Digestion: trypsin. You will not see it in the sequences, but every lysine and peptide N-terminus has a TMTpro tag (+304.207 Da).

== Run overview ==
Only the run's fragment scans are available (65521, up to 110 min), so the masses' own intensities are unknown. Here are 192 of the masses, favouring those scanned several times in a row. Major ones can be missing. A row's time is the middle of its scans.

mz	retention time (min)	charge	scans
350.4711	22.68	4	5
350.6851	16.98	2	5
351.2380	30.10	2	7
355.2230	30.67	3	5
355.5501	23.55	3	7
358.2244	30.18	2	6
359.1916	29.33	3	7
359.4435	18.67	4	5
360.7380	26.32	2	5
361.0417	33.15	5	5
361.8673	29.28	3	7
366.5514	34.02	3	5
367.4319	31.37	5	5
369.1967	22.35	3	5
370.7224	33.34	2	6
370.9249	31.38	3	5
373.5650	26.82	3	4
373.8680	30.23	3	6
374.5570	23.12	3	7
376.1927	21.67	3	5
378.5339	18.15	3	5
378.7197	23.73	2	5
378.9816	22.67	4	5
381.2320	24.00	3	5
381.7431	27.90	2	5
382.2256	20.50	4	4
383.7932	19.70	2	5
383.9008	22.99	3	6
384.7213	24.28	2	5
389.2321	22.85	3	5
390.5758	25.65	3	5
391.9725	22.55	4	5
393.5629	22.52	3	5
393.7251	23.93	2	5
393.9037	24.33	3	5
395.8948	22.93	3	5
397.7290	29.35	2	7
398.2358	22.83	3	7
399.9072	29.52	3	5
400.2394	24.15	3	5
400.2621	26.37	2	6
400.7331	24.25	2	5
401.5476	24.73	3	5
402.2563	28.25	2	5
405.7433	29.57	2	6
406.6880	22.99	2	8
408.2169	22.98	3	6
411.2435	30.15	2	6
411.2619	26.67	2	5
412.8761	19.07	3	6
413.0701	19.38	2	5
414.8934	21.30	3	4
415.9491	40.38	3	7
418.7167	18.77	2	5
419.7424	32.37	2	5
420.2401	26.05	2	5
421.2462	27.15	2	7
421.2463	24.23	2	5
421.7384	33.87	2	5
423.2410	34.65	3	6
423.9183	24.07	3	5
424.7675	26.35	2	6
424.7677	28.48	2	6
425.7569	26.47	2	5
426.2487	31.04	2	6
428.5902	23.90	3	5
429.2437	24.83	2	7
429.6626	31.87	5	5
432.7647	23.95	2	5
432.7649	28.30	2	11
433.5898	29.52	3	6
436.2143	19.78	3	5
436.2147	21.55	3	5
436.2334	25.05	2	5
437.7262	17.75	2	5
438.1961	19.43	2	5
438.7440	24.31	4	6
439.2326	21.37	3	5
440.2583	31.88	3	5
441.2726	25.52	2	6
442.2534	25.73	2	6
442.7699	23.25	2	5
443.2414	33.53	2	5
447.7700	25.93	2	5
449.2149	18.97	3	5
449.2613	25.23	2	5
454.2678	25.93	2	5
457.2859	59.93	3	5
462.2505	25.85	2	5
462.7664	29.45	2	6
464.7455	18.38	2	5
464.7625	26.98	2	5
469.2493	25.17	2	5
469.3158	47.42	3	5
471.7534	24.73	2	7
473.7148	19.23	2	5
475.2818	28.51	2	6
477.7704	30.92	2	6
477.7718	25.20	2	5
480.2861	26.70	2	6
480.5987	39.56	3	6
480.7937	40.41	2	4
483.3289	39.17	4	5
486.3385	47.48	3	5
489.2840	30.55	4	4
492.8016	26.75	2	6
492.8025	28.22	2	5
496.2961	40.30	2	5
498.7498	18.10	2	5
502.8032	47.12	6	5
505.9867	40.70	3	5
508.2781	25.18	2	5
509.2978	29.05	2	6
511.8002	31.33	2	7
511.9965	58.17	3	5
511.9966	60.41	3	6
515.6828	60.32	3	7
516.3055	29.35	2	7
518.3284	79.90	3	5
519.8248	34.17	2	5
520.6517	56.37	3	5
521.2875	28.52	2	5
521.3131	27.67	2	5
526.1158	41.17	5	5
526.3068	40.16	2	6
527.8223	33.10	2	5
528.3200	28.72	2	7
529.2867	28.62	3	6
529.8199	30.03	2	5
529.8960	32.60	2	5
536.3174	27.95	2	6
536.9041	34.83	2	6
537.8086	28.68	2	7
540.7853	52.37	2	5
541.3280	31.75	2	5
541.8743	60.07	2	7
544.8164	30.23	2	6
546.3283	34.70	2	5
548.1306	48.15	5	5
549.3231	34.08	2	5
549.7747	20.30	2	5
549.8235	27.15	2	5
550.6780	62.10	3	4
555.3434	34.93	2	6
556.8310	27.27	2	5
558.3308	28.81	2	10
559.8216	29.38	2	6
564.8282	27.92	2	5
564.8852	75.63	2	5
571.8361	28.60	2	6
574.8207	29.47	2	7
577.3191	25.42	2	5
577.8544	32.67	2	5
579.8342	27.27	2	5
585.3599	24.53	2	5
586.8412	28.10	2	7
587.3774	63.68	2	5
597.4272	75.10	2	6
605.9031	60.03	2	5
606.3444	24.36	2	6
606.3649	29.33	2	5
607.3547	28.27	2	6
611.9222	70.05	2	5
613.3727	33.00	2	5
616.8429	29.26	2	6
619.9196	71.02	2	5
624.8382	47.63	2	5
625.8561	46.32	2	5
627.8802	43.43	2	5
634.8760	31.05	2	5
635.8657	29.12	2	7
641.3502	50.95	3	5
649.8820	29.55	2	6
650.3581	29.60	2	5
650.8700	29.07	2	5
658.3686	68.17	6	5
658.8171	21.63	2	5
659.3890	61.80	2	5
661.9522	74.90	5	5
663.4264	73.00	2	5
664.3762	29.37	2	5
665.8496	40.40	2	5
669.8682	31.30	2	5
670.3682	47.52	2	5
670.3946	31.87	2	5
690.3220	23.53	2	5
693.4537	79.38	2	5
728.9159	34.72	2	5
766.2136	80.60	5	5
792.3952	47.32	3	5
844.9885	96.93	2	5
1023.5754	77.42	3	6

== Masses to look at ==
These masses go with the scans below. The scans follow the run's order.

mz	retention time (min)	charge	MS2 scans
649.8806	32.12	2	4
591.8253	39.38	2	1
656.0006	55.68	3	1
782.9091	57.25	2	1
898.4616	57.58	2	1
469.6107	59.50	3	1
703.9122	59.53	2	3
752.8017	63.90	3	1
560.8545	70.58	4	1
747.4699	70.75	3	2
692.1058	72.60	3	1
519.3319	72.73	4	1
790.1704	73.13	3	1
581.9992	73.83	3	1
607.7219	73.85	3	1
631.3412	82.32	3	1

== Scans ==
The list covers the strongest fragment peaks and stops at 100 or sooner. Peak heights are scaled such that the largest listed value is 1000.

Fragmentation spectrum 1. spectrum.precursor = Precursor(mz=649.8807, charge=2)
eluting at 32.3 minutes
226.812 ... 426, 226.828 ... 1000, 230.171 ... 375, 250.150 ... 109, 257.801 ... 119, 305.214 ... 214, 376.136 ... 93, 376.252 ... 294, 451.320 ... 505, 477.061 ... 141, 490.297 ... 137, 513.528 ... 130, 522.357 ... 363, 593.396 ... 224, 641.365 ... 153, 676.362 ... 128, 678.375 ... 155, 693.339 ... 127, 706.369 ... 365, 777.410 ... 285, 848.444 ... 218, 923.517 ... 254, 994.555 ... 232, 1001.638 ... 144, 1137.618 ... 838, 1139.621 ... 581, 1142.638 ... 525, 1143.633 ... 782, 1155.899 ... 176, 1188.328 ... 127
Peak annotations: y1 = 451.320, y2 = 522.357, y3 = 593.396, y6 = 923.517, b1 = 376.252, b2 = 490.297, b4 = 706.369, b5 = 777.410, b6 = 848.444, a4 = 678.375, p-17^2+ = 641.365, tag ion = 305.214
Assignment: ANSEAAK (confidence 98%)

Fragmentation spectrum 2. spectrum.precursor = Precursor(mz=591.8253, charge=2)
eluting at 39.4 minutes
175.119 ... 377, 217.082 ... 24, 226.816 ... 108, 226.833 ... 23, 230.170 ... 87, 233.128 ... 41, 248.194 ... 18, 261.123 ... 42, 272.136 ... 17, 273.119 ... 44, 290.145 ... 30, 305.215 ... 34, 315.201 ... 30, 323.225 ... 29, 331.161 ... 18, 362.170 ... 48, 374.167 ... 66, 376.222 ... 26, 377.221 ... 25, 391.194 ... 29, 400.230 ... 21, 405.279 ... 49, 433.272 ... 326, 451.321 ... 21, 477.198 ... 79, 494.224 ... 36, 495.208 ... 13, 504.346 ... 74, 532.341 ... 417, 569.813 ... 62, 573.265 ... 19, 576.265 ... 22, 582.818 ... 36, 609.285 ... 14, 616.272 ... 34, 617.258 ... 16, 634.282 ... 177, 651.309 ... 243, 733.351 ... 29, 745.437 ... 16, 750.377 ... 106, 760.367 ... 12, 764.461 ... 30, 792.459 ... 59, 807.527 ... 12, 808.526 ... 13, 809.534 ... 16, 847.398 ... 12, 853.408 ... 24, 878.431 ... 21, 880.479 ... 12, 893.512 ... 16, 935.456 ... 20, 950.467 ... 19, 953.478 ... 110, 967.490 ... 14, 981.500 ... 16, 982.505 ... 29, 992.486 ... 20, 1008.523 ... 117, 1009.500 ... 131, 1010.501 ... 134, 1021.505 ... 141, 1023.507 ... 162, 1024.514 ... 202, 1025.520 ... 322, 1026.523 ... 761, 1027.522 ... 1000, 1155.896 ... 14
Peak annotations: y1 = 175.119, y2 = 290.145, y3 = 391.194, y5 = 651.309, y6 = 750.377, b1 = 433.272, b2 = 532.341, b4 = 792.459, b5 = 893.512, b6 = 1008.523, y2-18 = 272.136, y2-17 = 273.119, y3-17 = 374.167, y5-17 = 634.282, y6-17 = 733.351, a1 = 405.279, a2 = 504.346, a4 = 764.461, p-18^2+ = 582.818, internal-PYT = 362.170, internal-PYTD = 477.198, tag ion = 305.215
Assignment: QVPYTDR (confidence 95%)

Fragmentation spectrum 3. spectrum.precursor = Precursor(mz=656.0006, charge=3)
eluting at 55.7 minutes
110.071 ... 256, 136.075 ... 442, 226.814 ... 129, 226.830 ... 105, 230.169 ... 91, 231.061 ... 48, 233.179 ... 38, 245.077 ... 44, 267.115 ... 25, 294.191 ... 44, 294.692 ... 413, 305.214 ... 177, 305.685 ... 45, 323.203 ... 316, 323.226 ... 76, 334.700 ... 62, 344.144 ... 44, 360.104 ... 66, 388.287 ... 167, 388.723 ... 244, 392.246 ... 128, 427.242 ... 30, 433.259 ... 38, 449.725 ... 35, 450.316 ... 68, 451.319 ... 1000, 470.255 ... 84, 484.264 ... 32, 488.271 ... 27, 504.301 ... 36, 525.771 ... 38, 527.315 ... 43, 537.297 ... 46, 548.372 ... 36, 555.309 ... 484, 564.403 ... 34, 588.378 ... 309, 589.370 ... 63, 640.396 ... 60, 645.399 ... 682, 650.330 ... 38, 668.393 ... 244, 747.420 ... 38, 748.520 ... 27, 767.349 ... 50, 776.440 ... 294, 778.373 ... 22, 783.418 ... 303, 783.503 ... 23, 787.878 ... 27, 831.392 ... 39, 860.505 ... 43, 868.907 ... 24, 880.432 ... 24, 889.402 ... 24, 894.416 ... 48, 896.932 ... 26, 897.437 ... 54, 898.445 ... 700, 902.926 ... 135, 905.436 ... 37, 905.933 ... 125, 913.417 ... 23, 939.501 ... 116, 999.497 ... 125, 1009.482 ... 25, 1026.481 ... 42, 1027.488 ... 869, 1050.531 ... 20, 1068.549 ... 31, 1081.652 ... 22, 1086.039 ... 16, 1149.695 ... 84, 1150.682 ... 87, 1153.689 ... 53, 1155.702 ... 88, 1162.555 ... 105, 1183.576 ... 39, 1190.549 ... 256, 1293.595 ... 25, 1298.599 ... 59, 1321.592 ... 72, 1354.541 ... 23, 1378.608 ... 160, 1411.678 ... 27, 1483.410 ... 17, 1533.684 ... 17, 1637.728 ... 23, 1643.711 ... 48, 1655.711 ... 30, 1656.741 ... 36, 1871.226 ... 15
Peak annotations: y1 = 451.319, y2 = 588.378, y2^2+ = 294.692, y3 = 645.399, y3^2+ = 323.203, y4 = 776.440, y4^2+ = 388.723, y5 = 939.501, y5^2+ = 470.255, y6 = 1068.549, y7 = 1183.576, y8 = 1298.599, y9 = 1411.678, y10^2+ = 787.878, b1 = 392.246, b2 = 555.309, b3 = 668.393, b4 = 783.418, b5 = 898.445, b6 = 1027.488, b7 = 1190.549, b8 = 1321.592, b9 = 1378.608, y6-18 = 1050.531, y6-18^2+ = 525.771, b2-18 = 537.297, b5-18 = 880.432, b6-18 = 1009.482, a2 = 527.315, a3 = 640.396, a6 = 999.497, a7 = 1162.555, a8 = 1293.595, p-17^3+ = 650.330, internal-DD = 231.061, internal-DE = 245.077, internal-IDD = 344.144, internal-DDE = 360.104, H immonium = 110.071, Y immonium = 136.075, tag ion = 305.214
Assignment: SYIDDEYMGHK (confidence 99%)

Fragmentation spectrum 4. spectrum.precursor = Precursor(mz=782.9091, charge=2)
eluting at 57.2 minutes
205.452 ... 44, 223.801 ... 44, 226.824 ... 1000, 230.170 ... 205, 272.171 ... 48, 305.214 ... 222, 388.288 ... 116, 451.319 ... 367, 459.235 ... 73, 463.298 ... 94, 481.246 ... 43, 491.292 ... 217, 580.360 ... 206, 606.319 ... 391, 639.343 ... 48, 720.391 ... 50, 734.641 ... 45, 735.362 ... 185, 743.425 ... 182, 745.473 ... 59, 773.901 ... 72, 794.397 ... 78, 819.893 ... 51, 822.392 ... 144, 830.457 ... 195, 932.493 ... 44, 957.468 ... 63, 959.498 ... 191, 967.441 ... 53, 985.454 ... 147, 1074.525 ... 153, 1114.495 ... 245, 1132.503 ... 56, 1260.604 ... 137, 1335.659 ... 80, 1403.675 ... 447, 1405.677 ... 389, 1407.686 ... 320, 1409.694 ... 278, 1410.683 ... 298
Peak annotations: y1 = 451.319, y2 = 580.360, y3 = 743.425, y4 = 830.457, y5 = 959.498, y6 = 1074.525, b1 = 491.292, b2 = 606.319, b3 = 735.362, b4 = 822.392, b5 = 985.454, b6 = 1114.495, b5-18 = 967.441, a1 = 463.298, a4 = 794.397, a5 = 957.468, p-18^2+ = 773.901, tag ion = 305.214
Assignment: WDESYEK (confidence 99%)

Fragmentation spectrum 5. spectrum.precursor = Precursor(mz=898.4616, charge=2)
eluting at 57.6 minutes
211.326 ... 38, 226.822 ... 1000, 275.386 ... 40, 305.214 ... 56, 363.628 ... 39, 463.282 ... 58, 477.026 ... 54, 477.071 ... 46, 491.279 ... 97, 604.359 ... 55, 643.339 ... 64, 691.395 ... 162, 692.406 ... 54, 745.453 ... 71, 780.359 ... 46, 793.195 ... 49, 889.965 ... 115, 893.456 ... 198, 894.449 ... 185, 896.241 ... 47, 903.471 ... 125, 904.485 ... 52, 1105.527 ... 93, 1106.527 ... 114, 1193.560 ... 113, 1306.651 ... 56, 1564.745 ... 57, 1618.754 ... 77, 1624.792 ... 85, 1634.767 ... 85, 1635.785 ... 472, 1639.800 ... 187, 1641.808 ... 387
Peak annotations: y7 = 780.359, y8 = 893.456, y10 = 1105.527, b2 = 491.279, b3 = 604.359, b4 = 691.395, b6 = 903.471, a2 = 463.282, p-17^2+ = 889.965, tag ion = 305.214, y10 isotope = 1106.527
Assignment: GEISPDINTAMTSR (confidence 90%)

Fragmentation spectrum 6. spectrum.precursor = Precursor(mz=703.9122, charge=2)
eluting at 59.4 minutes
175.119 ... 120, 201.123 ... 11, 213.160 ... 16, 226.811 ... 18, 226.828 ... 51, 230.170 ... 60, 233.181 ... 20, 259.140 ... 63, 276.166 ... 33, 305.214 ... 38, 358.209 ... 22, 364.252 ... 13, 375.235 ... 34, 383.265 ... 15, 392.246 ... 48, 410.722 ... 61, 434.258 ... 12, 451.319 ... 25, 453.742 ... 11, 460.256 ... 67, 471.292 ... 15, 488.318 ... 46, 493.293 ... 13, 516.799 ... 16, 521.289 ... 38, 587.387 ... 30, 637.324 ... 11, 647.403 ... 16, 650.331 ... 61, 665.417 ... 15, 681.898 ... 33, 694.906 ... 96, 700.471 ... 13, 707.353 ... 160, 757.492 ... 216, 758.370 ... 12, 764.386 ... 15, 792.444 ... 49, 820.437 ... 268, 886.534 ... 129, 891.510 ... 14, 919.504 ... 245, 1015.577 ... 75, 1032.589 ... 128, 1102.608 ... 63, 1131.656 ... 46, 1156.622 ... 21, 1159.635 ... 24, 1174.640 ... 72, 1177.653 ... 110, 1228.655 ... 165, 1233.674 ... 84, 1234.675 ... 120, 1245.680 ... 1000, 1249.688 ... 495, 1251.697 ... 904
Peak annotations: y1 = 175.119, y2 = 276.166, y3 = 375.235, y4 = 488.318, y5 = 587.387, y6 = 700.471, y7 = 757.492, y8 = 886.534, y9 = 1015.577, b1 = 392.246, b2 = 521.289, b3 = 650.331, b4 = 707.353, b5 = 820.437, b6 = 919.504, b7 = 1032.589, b8 = 1131.656, y2-17 = 259.140, y3-17 = 358.209, y4-17 = 471.292, a1 = 364.252, a2 = 493.293, a5 = 792.444, a6 = 891.510, p-18^2+ = 694.906, internal-GIVL = 383.265, tag ion = 305.214
Assignment: SEEGIVLVTR (confidence 99%)

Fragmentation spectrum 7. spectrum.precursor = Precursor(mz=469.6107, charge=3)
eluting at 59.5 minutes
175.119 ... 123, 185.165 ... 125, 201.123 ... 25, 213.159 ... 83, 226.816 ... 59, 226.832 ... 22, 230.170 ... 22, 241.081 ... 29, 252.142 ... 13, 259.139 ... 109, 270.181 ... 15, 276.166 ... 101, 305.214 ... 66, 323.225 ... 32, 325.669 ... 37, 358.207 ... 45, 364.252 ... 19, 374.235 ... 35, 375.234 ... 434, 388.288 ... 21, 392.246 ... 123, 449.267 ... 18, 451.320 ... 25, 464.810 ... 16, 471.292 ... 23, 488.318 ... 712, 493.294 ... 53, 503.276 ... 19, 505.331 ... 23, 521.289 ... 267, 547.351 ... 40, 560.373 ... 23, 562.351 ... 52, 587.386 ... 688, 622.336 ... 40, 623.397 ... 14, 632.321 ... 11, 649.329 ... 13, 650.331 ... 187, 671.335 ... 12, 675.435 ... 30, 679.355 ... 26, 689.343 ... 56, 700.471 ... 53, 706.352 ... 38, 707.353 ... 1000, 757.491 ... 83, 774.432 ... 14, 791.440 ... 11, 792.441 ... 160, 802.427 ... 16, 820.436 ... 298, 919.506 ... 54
Same neutral mass as scan 6, in a different charge state and at about the same time. The peaks in common include that scan's b6, y1, y2, y3, y4, y5, y6 and y7.
Peak annotations: y1 = 175.119, y2 = 276.166, y3 = 375.234, y4 = 488.318, y5 = 587.386, y6 = 700.471, y7 = 757.491, b1 = 392.246, b2 = 521.289, b3 = 650.331, b4 = 707.353, b5 = 820.436, b6 = 919.506, y2-17 = 259.139, y3-17 = 358.207, y4-17 = 471.292, b2-18 = 503.276, b3-18 = 632.321, b4-18 = 689.343, b5-18 = 802.427, a1 = 364.252, a2 = 493.294, a3 = 622.336, a4 = 679.355, a5 = 792.441, internal-IV-28 = 185.165, internal-VT = 201.123, internal-IV = 213.159, internal-GIV = 270.181, tag ion = 305.214
Assignment: SEEGIVLVTR (confidence 99%)

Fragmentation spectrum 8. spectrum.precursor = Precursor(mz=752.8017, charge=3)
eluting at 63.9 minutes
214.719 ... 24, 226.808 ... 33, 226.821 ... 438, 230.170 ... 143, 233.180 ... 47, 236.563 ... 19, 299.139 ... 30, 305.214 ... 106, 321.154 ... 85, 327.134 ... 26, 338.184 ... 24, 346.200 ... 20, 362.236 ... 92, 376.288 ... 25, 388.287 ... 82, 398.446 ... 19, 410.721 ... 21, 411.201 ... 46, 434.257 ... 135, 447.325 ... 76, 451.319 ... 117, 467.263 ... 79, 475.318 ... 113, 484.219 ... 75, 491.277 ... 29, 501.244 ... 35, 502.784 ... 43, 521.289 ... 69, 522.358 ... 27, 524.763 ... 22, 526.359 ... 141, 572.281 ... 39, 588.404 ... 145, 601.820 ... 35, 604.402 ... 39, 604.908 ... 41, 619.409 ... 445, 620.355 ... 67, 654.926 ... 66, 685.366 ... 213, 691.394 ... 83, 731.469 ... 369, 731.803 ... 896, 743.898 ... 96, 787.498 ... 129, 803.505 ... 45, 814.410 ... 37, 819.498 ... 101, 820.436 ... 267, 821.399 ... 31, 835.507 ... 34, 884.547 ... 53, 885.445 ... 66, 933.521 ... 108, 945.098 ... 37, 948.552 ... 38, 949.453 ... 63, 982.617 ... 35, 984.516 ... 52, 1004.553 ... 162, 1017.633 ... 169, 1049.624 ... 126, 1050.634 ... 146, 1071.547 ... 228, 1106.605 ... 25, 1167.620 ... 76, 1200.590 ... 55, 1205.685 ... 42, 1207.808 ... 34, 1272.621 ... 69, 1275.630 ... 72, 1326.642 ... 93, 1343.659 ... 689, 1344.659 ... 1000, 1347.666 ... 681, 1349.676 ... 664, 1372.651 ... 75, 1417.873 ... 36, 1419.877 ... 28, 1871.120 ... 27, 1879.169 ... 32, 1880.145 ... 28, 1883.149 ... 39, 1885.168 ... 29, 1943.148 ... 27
Peak annotations: y1 = 451.319, y2 = 522.358, y3 = 619.409, y4^2+ = 526.359, y6 = 1207.808, y6^2+ = 604.402, y7^2+ = 654.926, b1 = 362.236, b2 = 475.318, b3 = 588.404, b7 = 948.552, b9 = 1106.605, b10 = 1205.685, b11^2+ = 819.498, b7-64 = 884.547, a2 = 447.325, p-64^3+ = 731.469, tag ion = 305.214, y6^2+ isotope = 604.908, p-64^3+ isotope = 731.803
Assignment: GILM(+15.99)GGVTGVKPAK (confidence 90%)
Likely co-fragmented peptide: ESVAELAYYR (2+), giving y2 = 338.184, y3 = 501.244, b2 = 521.289, y4 = 572.281, b3 = 620.355, y5 = 685.366, b4 = 691.394, y6 = 814.410, b5 = 820.436, y7 = 885.445, b6 = 933.521, y8 = 984.516, b7 = 1004.553, y9 = 1071.547, b8 = 1167.620

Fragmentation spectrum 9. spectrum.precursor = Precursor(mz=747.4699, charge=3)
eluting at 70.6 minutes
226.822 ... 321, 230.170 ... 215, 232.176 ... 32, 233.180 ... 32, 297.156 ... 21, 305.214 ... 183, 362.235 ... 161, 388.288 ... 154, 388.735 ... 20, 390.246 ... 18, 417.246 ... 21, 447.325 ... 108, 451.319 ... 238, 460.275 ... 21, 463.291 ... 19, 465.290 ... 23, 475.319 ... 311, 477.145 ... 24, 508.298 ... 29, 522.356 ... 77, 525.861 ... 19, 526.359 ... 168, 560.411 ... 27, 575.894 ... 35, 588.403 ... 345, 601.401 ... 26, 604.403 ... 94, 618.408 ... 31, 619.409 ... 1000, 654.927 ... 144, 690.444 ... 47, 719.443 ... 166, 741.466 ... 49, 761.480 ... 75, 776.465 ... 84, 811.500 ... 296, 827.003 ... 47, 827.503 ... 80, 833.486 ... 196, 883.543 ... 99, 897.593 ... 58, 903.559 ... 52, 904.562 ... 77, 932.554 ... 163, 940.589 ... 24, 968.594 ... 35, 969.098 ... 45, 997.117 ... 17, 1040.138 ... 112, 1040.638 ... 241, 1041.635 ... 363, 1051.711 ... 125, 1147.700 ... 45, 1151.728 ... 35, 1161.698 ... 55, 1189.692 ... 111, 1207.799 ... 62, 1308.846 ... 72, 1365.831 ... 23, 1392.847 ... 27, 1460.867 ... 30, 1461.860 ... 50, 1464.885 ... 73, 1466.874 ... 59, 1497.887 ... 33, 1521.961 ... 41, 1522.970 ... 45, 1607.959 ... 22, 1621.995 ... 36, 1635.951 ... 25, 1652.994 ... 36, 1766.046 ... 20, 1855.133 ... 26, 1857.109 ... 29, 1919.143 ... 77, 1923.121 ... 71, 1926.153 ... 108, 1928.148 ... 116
Against scan 8, the neutral mass is about 16.00 Da lighter. The peaks in common include that scan's b3, y1, y2, y3, y4^2+, y6, y6^2+ and y7^2+. Shifted by that mass, divided by the ion's charge: scan 8's b7 to 932.554, b10 to 1189.692, b11^2+ to 811.500.
Peak annotations: y1 = 451.319, y2 = 522.356, y3 = 619.409, y4 = 1051.711, y4^2+ = 526.359, y5^2+ = 575.894, y6 = 1207.799, y6^2+ = 604.403, y7 = 1308.846, y7^2+ = 654.927, y10 = 1521.961, y10^2+ = 761.480, y11 = 1652.994, y11^2+ = 827.003, y12^2+ = 883.543, b1 = 362.235, b2 = 475.319, b3 = 588.403, b4 = 719.443, b5 = 776.465, b6 = 833.486, b7 = 932.554, b10 = 1189.692, b11 = 1621.995, b11^2+ = 811.500, y3-18 = 601.401, a2 = 447.325, a3 = 560.411, a7 = 904.562, a10 = 1161.698, p-18^3+ = 741.466, internal-TGVK = 690.444, tag ion = 305.214, y11^2+ isotope = 827.503, y10 isotope = 1522.970
Assignment: GILMGGVTGVKPAK (confidence 99%)

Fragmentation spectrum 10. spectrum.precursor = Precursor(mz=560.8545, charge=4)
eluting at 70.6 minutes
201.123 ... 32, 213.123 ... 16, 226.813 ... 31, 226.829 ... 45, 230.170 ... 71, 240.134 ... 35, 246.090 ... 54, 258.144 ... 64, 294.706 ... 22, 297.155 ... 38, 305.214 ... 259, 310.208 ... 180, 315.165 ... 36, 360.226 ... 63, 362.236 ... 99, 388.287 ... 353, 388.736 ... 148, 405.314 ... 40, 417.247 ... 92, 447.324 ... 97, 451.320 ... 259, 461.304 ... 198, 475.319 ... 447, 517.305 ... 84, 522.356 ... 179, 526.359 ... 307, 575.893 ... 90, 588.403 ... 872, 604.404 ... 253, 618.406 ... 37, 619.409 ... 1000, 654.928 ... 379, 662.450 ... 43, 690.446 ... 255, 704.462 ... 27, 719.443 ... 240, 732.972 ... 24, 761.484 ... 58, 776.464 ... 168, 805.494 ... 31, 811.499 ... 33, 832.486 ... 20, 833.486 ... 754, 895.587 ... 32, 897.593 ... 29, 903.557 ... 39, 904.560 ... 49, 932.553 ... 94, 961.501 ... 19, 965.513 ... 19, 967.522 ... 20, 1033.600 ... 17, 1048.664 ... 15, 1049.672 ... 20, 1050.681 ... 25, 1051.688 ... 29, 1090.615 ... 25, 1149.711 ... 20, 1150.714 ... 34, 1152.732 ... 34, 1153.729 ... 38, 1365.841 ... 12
The same neutral mass as scan 9, in a different charge state and at about the same time. Recurring here: that scan's y1, y2, y3, y4^2+, y5^2+, y6^2+, y7^2+ and y10^2+.
Peak annotations: y1 = 451.320, y2 = 522.356, y3 = 619.409, y3^2+ = 310.208, y4^2+ = 526.359, y5^2+ = 575.893, y6^2+ = 604.404, y7^2+ = 654.928, y8^2+ = 704.462, y9^2+ = 732.972, y10^2+ = 761.484, b1 = 362.236, b2 = 475.319, b3 = 588.403, b4 = 719.443, b5 = 776.464, b6 = 833.486, b7 = 932.553, b8 = 1033.600, b9 = 1090.615, b11^2+ = 811.499, a2 = 447.324, a6 = 805.494, a7 = 904.560, internal-VT = 201.123, internal-GVT-18 = 240.134, internal-MGG = 246.090, internal-GVT = 258.144, internal-GGVT = 315.165, internal-TGVK = 690.446, tag ion = 305.214
Assignment: GILMGGVTGVKPAK (confidence 99%)

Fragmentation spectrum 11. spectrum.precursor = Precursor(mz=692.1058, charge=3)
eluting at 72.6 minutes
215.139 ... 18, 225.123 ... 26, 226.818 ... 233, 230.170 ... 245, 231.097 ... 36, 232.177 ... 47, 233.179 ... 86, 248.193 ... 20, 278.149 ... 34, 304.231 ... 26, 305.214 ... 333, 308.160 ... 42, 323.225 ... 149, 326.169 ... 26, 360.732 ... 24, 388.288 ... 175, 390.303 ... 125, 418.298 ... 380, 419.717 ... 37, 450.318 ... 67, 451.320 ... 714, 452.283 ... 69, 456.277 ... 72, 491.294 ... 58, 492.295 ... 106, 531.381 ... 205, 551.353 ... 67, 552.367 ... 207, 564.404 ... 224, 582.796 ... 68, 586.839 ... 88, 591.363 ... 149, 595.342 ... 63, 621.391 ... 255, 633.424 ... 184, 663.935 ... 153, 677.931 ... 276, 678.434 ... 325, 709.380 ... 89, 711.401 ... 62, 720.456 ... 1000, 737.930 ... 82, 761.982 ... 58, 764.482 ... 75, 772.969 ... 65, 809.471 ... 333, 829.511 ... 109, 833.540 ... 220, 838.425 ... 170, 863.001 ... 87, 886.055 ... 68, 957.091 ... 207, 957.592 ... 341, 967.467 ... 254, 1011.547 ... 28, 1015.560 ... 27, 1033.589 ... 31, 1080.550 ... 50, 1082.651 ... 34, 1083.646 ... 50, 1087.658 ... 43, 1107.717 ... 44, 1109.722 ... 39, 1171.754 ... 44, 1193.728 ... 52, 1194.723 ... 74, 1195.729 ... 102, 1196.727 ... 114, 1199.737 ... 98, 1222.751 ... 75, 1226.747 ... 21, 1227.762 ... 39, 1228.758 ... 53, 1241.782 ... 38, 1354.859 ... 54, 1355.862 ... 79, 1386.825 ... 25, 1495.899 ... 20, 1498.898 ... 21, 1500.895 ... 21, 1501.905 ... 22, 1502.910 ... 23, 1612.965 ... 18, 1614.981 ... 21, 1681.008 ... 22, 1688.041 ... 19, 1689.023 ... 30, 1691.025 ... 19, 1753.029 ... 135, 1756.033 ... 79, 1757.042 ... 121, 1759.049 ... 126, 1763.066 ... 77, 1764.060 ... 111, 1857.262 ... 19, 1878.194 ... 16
Peak annotations: y1 = 451.320, y2 = 552.367, y4 = 720.456, y4^2+ = 360.732, y5 = 833.540, y6^2+ = 633.424, b1 = 418.298, b2 = 531.381, b4 = 809.471, b5 = 1241.782, b5^2+ = 621.391, b6 = 1354.859, b6^2+ = 677.931, b8^2+ = 761.982, a1 = 390.303, internal-YDK = 711.401, tag ion = 305.214, b6^2+ isotope = 678.434, b6 isotope = 1355.862
Assignment: LLYDKLPATK (confidence 99%)

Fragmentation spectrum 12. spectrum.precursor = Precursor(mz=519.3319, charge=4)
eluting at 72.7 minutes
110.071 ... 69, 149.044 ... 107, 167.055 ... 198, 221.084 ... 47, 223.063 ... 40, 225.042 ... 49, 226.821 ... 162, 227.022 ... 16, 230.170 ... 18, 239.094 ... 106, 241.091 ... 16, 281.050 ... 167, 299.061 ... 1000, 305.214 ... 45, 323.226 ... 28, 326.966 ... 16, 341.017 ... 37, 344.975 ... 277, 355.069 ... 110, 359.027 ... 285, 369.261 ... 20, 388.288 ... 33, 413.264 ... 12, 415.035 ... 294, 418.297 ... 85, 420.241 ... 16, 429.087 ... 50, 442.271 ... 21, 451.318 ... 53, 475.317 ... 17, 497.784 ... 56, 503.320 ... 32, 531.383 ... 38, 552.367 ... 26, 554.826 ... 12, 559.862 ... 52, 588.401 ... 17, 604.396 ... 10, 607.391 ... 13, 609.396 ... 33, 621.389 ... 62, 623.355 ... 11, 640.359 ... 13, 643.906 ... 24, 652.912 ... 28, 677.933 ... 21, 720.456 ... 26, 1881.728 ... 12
The same neutral mass as scan 11, in a different charge state and at about the same time. The peaks in common include scan 11's b1, b2, b5^2+, b6^2+, y1, y2 and y4.
Peak annotations: y1 = 451.318, y2 = 552.367, y4 = 720.456, b1 = 418.297, b2 = 531.383, b5^2+ = 621.389, b6^2+ = 677.933, tag ion = 305.214
Assignment: LLYDKLPATK (confidence 90%)

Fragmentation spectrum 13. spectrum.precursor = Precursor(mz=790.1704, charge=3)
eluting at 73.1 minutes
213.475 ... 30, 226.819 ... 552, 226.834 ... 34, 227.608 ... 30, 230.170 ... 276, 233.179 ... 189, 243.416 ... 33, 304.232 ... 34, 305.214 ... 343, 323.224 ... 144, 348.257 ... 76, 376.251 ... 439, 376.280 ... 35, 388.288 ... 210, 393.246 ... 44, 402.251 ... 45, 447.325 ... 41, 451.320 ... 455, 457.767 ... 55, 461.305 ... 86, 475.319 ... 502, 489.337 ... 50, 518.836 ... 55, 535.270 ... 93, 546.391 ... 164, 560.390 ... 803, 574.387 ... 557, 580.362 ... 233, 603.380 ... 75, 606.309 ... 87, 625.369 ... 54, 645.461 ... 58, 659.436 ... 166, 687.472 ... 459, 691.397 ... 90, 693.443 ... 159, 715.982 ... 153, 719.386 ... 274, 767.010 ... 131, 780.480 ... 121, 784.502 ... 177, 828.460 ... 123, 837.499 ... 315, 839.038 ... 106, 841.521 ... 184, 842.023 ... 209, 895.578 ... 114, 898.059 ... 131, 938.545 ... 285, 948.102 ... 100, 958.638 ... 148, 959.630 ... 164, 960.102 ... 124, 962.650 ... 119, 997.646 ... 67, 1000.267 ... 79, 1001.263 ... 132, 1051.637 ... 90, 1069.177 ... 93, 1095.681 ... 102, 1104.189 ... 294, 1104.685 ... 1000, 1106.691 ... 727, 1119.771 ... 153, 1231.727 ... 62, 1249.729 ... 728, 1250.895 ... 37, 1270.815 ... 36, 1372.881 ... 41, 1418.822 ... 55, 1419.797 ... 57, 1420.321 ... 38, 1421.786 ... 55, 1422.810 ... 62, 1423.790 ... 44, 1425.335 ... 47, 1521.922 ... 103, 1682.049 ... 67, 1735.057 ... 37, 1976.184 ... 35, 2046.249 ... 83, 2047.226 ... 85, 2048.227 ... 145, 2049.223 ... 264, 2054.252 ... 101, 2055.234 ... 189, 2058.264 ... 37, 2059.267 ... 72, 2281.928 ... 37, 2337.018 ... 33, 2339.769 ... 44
Peak annotations: y1 = 451.320, y2 = 580.362, y3 = 693.443, y4 = 780.480, y5 = 837.499, y6 = 938.545, y7 = 1051.637, y9 = 1249.729, y9^2+ = 625.369, y10^2+ = 841.521, y11^2+ = 898.059, b1 = 376.251, b2 = 475.319, b3 = 574.387, b4 = 687.472, b5 = 1119.771, b5^2+ = 560.390, b7^2+ = 659.436, b8^2+ = 715.982, y9-18 = 1231.727, a1 = 348.257, a2 = 447.325, a3 = 546.391, p-17^3+ = 784.502, internal-VIK = 645.461, tag ion = 305.214, y10^2+ isotope = 842.023
Assignment: AVVIKPTLTGSLEK (confidence 99%)

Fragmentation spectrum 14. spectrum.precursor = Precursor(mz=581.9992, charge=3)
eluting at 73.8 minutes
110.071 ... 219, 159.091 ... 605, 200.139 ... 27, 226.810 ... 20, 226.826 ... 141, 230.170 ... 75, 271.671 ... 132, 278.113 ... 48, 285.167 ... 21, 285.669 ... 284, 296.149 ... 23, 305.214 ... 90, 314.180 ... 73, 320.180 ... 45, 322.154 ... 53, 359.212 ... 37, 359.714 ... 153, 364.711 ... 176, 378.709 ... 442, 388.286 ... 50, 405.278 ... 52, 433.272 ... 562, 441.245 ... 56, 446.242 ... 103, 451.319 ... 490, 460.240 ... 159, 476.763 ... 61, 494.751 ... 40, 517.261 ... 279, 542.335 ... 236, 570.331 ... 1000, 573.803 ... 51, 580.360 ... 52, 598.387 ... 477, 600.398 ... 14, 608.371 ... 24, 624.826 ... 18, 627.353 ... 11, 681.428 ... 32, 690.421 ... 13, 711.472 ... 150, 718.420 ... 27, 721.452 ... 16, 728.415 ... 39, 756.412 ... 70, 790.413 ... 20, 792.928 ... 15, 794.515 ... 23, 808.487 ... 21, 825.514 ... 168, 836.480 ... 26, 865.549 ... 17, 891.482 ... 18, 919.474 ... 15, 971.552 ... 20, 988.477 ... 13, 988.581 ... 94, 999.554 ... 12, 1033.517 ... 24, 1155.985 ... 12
Peak annotations: y1 = 451.319, y2 = 598.387, y3 = 711.472, y4 = 825.514, y5 = 988.581, b1 = 433.272, b2 = 570.331, b2^2+ = 285.669, b3 = 756.412, b3^2+ = 378.709, b4 = 919.474, b4^2+ = 460.240, b5 = 1033.517, b5^2+ = 517.261, b6^2+ = 573.803, y4-17 = 808.487, y5-17 = 971.552, a1 = 405.278, a2 = 542.335, a3 = 728.415, a4 = 891.482, internal-YN = 278.113, H immonium = 110.071, W immonium = 159.091, tag ion = 305.214
Assignment: QHWYNLFK (confidence 99%)

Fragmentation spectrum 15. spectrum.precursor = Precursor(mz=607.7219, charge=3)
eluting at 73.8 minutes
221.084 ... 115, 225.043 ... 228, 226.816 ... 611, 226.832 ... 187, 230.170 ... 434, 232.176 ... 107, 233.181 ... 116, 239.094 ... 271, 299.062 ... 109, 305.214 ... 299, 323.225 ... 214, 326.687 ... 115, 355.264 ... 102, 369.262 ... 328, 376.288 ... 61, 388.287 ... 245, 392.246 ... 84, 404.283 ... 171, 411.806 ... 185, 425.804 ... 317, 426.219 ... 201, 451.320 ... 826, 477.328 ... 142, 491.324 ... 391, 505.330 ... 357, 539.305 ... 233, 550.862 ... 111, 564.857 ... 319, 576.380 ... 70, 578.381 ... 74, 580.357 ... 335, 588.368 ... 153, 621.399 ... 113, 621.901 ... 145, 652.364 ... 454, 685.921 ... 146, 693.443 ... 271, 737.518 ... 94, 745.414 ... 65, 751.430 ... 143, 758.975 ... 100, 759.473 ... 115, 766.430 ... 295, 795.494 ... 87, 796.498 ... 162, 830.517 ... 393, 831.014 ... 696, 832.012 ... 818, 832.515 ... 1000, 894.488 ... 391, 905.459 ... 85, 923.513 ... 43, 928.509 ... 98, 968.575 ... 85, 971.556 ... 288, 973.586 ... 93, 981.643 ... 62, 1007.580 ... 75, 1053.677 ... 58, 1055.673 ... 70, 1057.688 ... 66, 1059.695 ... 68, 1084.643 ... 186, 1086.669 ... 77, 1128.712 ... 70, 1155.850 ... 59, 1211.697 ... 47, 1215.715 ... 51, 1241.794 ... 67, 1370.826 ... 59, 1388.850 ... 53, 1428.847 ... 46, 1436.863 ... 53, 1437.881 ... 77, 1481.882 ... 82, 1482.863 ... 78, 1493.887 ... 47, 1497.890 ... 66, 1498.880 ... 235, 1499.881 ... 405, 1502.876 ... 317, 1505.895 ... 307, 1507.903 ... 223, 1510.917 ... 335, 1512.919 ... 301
Peak annotations: y1 = 451.320, y2 = 580.357, y3 = 693.443, y5 = 971.556, y6 = 1084.643, b1 = 737.518, b1^2+ = 369.262, b2^2+ = 425.804, b3 = 981.643, b3^2+ = 491.324, b4 = 1128.712, b4^2+ = 564.857, b5 = 1241.794, b5^2+ = 621.399, b6 = 1370.826, b6^2+ = 685.921, tag ion = 305.214, b5^2+ isotope = 621.901
Assignment: KIMFLEK (confidence 99%)

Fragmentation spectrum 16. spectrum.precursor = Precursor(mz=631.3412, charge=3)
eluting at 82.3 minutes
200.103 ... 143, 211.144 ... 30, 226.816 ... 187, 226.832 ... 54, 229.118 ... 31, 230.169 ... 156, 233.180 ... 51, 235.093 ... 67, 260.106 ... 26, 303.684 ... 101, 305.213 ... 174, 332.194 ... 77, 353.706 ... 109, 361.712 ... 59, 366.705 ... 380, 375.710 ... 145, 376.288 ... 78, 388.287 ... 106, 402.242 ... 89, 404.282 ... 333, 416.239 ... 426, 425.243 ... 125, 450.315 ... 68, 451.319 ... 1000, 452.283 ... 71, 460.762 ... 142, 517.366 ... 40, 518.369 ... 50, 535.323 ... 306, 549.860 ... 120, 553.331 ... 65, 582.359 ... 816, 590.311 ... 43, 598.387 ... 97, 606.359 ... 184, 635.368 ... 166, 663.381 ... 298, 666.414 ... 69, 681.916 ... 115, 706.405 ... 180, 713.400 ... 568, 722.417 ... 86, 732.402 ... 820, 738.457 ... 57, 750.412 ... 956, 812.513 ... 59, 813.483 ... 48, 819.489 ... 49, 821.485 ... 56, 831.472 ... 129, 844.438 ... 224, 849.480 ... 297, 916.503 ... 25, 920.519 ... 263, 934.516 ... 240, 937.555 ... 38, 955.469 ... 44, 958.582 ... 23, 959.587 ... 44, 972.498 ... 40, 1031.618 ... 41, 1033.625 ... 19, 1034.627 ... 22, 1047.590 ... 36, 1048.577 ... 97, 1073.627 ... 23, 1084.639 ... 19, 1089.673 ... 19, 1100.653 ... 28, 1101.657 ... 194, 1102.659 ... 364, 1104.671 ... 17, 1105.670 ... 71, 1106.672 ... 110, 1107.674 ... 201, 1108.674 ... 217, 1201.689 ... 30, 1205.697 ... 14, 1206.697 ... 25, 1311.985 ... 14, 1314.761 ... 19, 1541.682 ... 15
Peak annotations: y1 = 451.319, y2 = 582.359, y3 = 713.400, y4 = 844.438, y5 = 972.498, b1 = 404.282, b2 = 535.323, b3 = 606.359, b4 = 663.381, b5 = 750.412, b6 = 849.480, b7 = 920.519, b8 = 1048.577, y5-17 = 955.469, b5-18 = 732.402, b6-18 = 831.472, a1 = 376.288, a5 = 722.417, a6 = 821.485, internal-AQ = 200.103, internal-QM = 260.106, tag ion = 305.213
Assignment: VMAGSVAQMMMK (confidence 99%)

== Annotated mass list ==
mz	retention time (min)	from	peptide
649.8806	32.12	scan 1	ANSEAAK
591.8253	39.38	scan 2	QVPYTDR
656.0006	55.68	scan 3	SYIDDEYMGHK
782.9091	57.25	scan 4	WDESYEK
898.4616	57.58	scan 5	GEISPDINTAMTSR
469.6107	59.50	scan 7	SEEGIVLVTR
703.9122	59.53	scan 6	SEEGIVLVTR
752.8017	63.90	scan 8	GILM(+15.99)GGVTGVKPAK
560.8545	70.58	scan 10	GILMGGVTGVKPAK
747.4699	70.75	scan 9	GILMGGVTGVKPAK
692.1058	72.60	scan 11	LLYDKLPATK
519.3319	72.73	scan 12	LLYDKLPATK
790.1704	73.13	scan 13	AVVIKPTLTGSLEK
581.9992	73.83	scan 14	QHWYNLFK
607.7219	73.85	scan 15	KIMFLEK
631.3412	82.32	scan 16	VMAGSVAQMMMK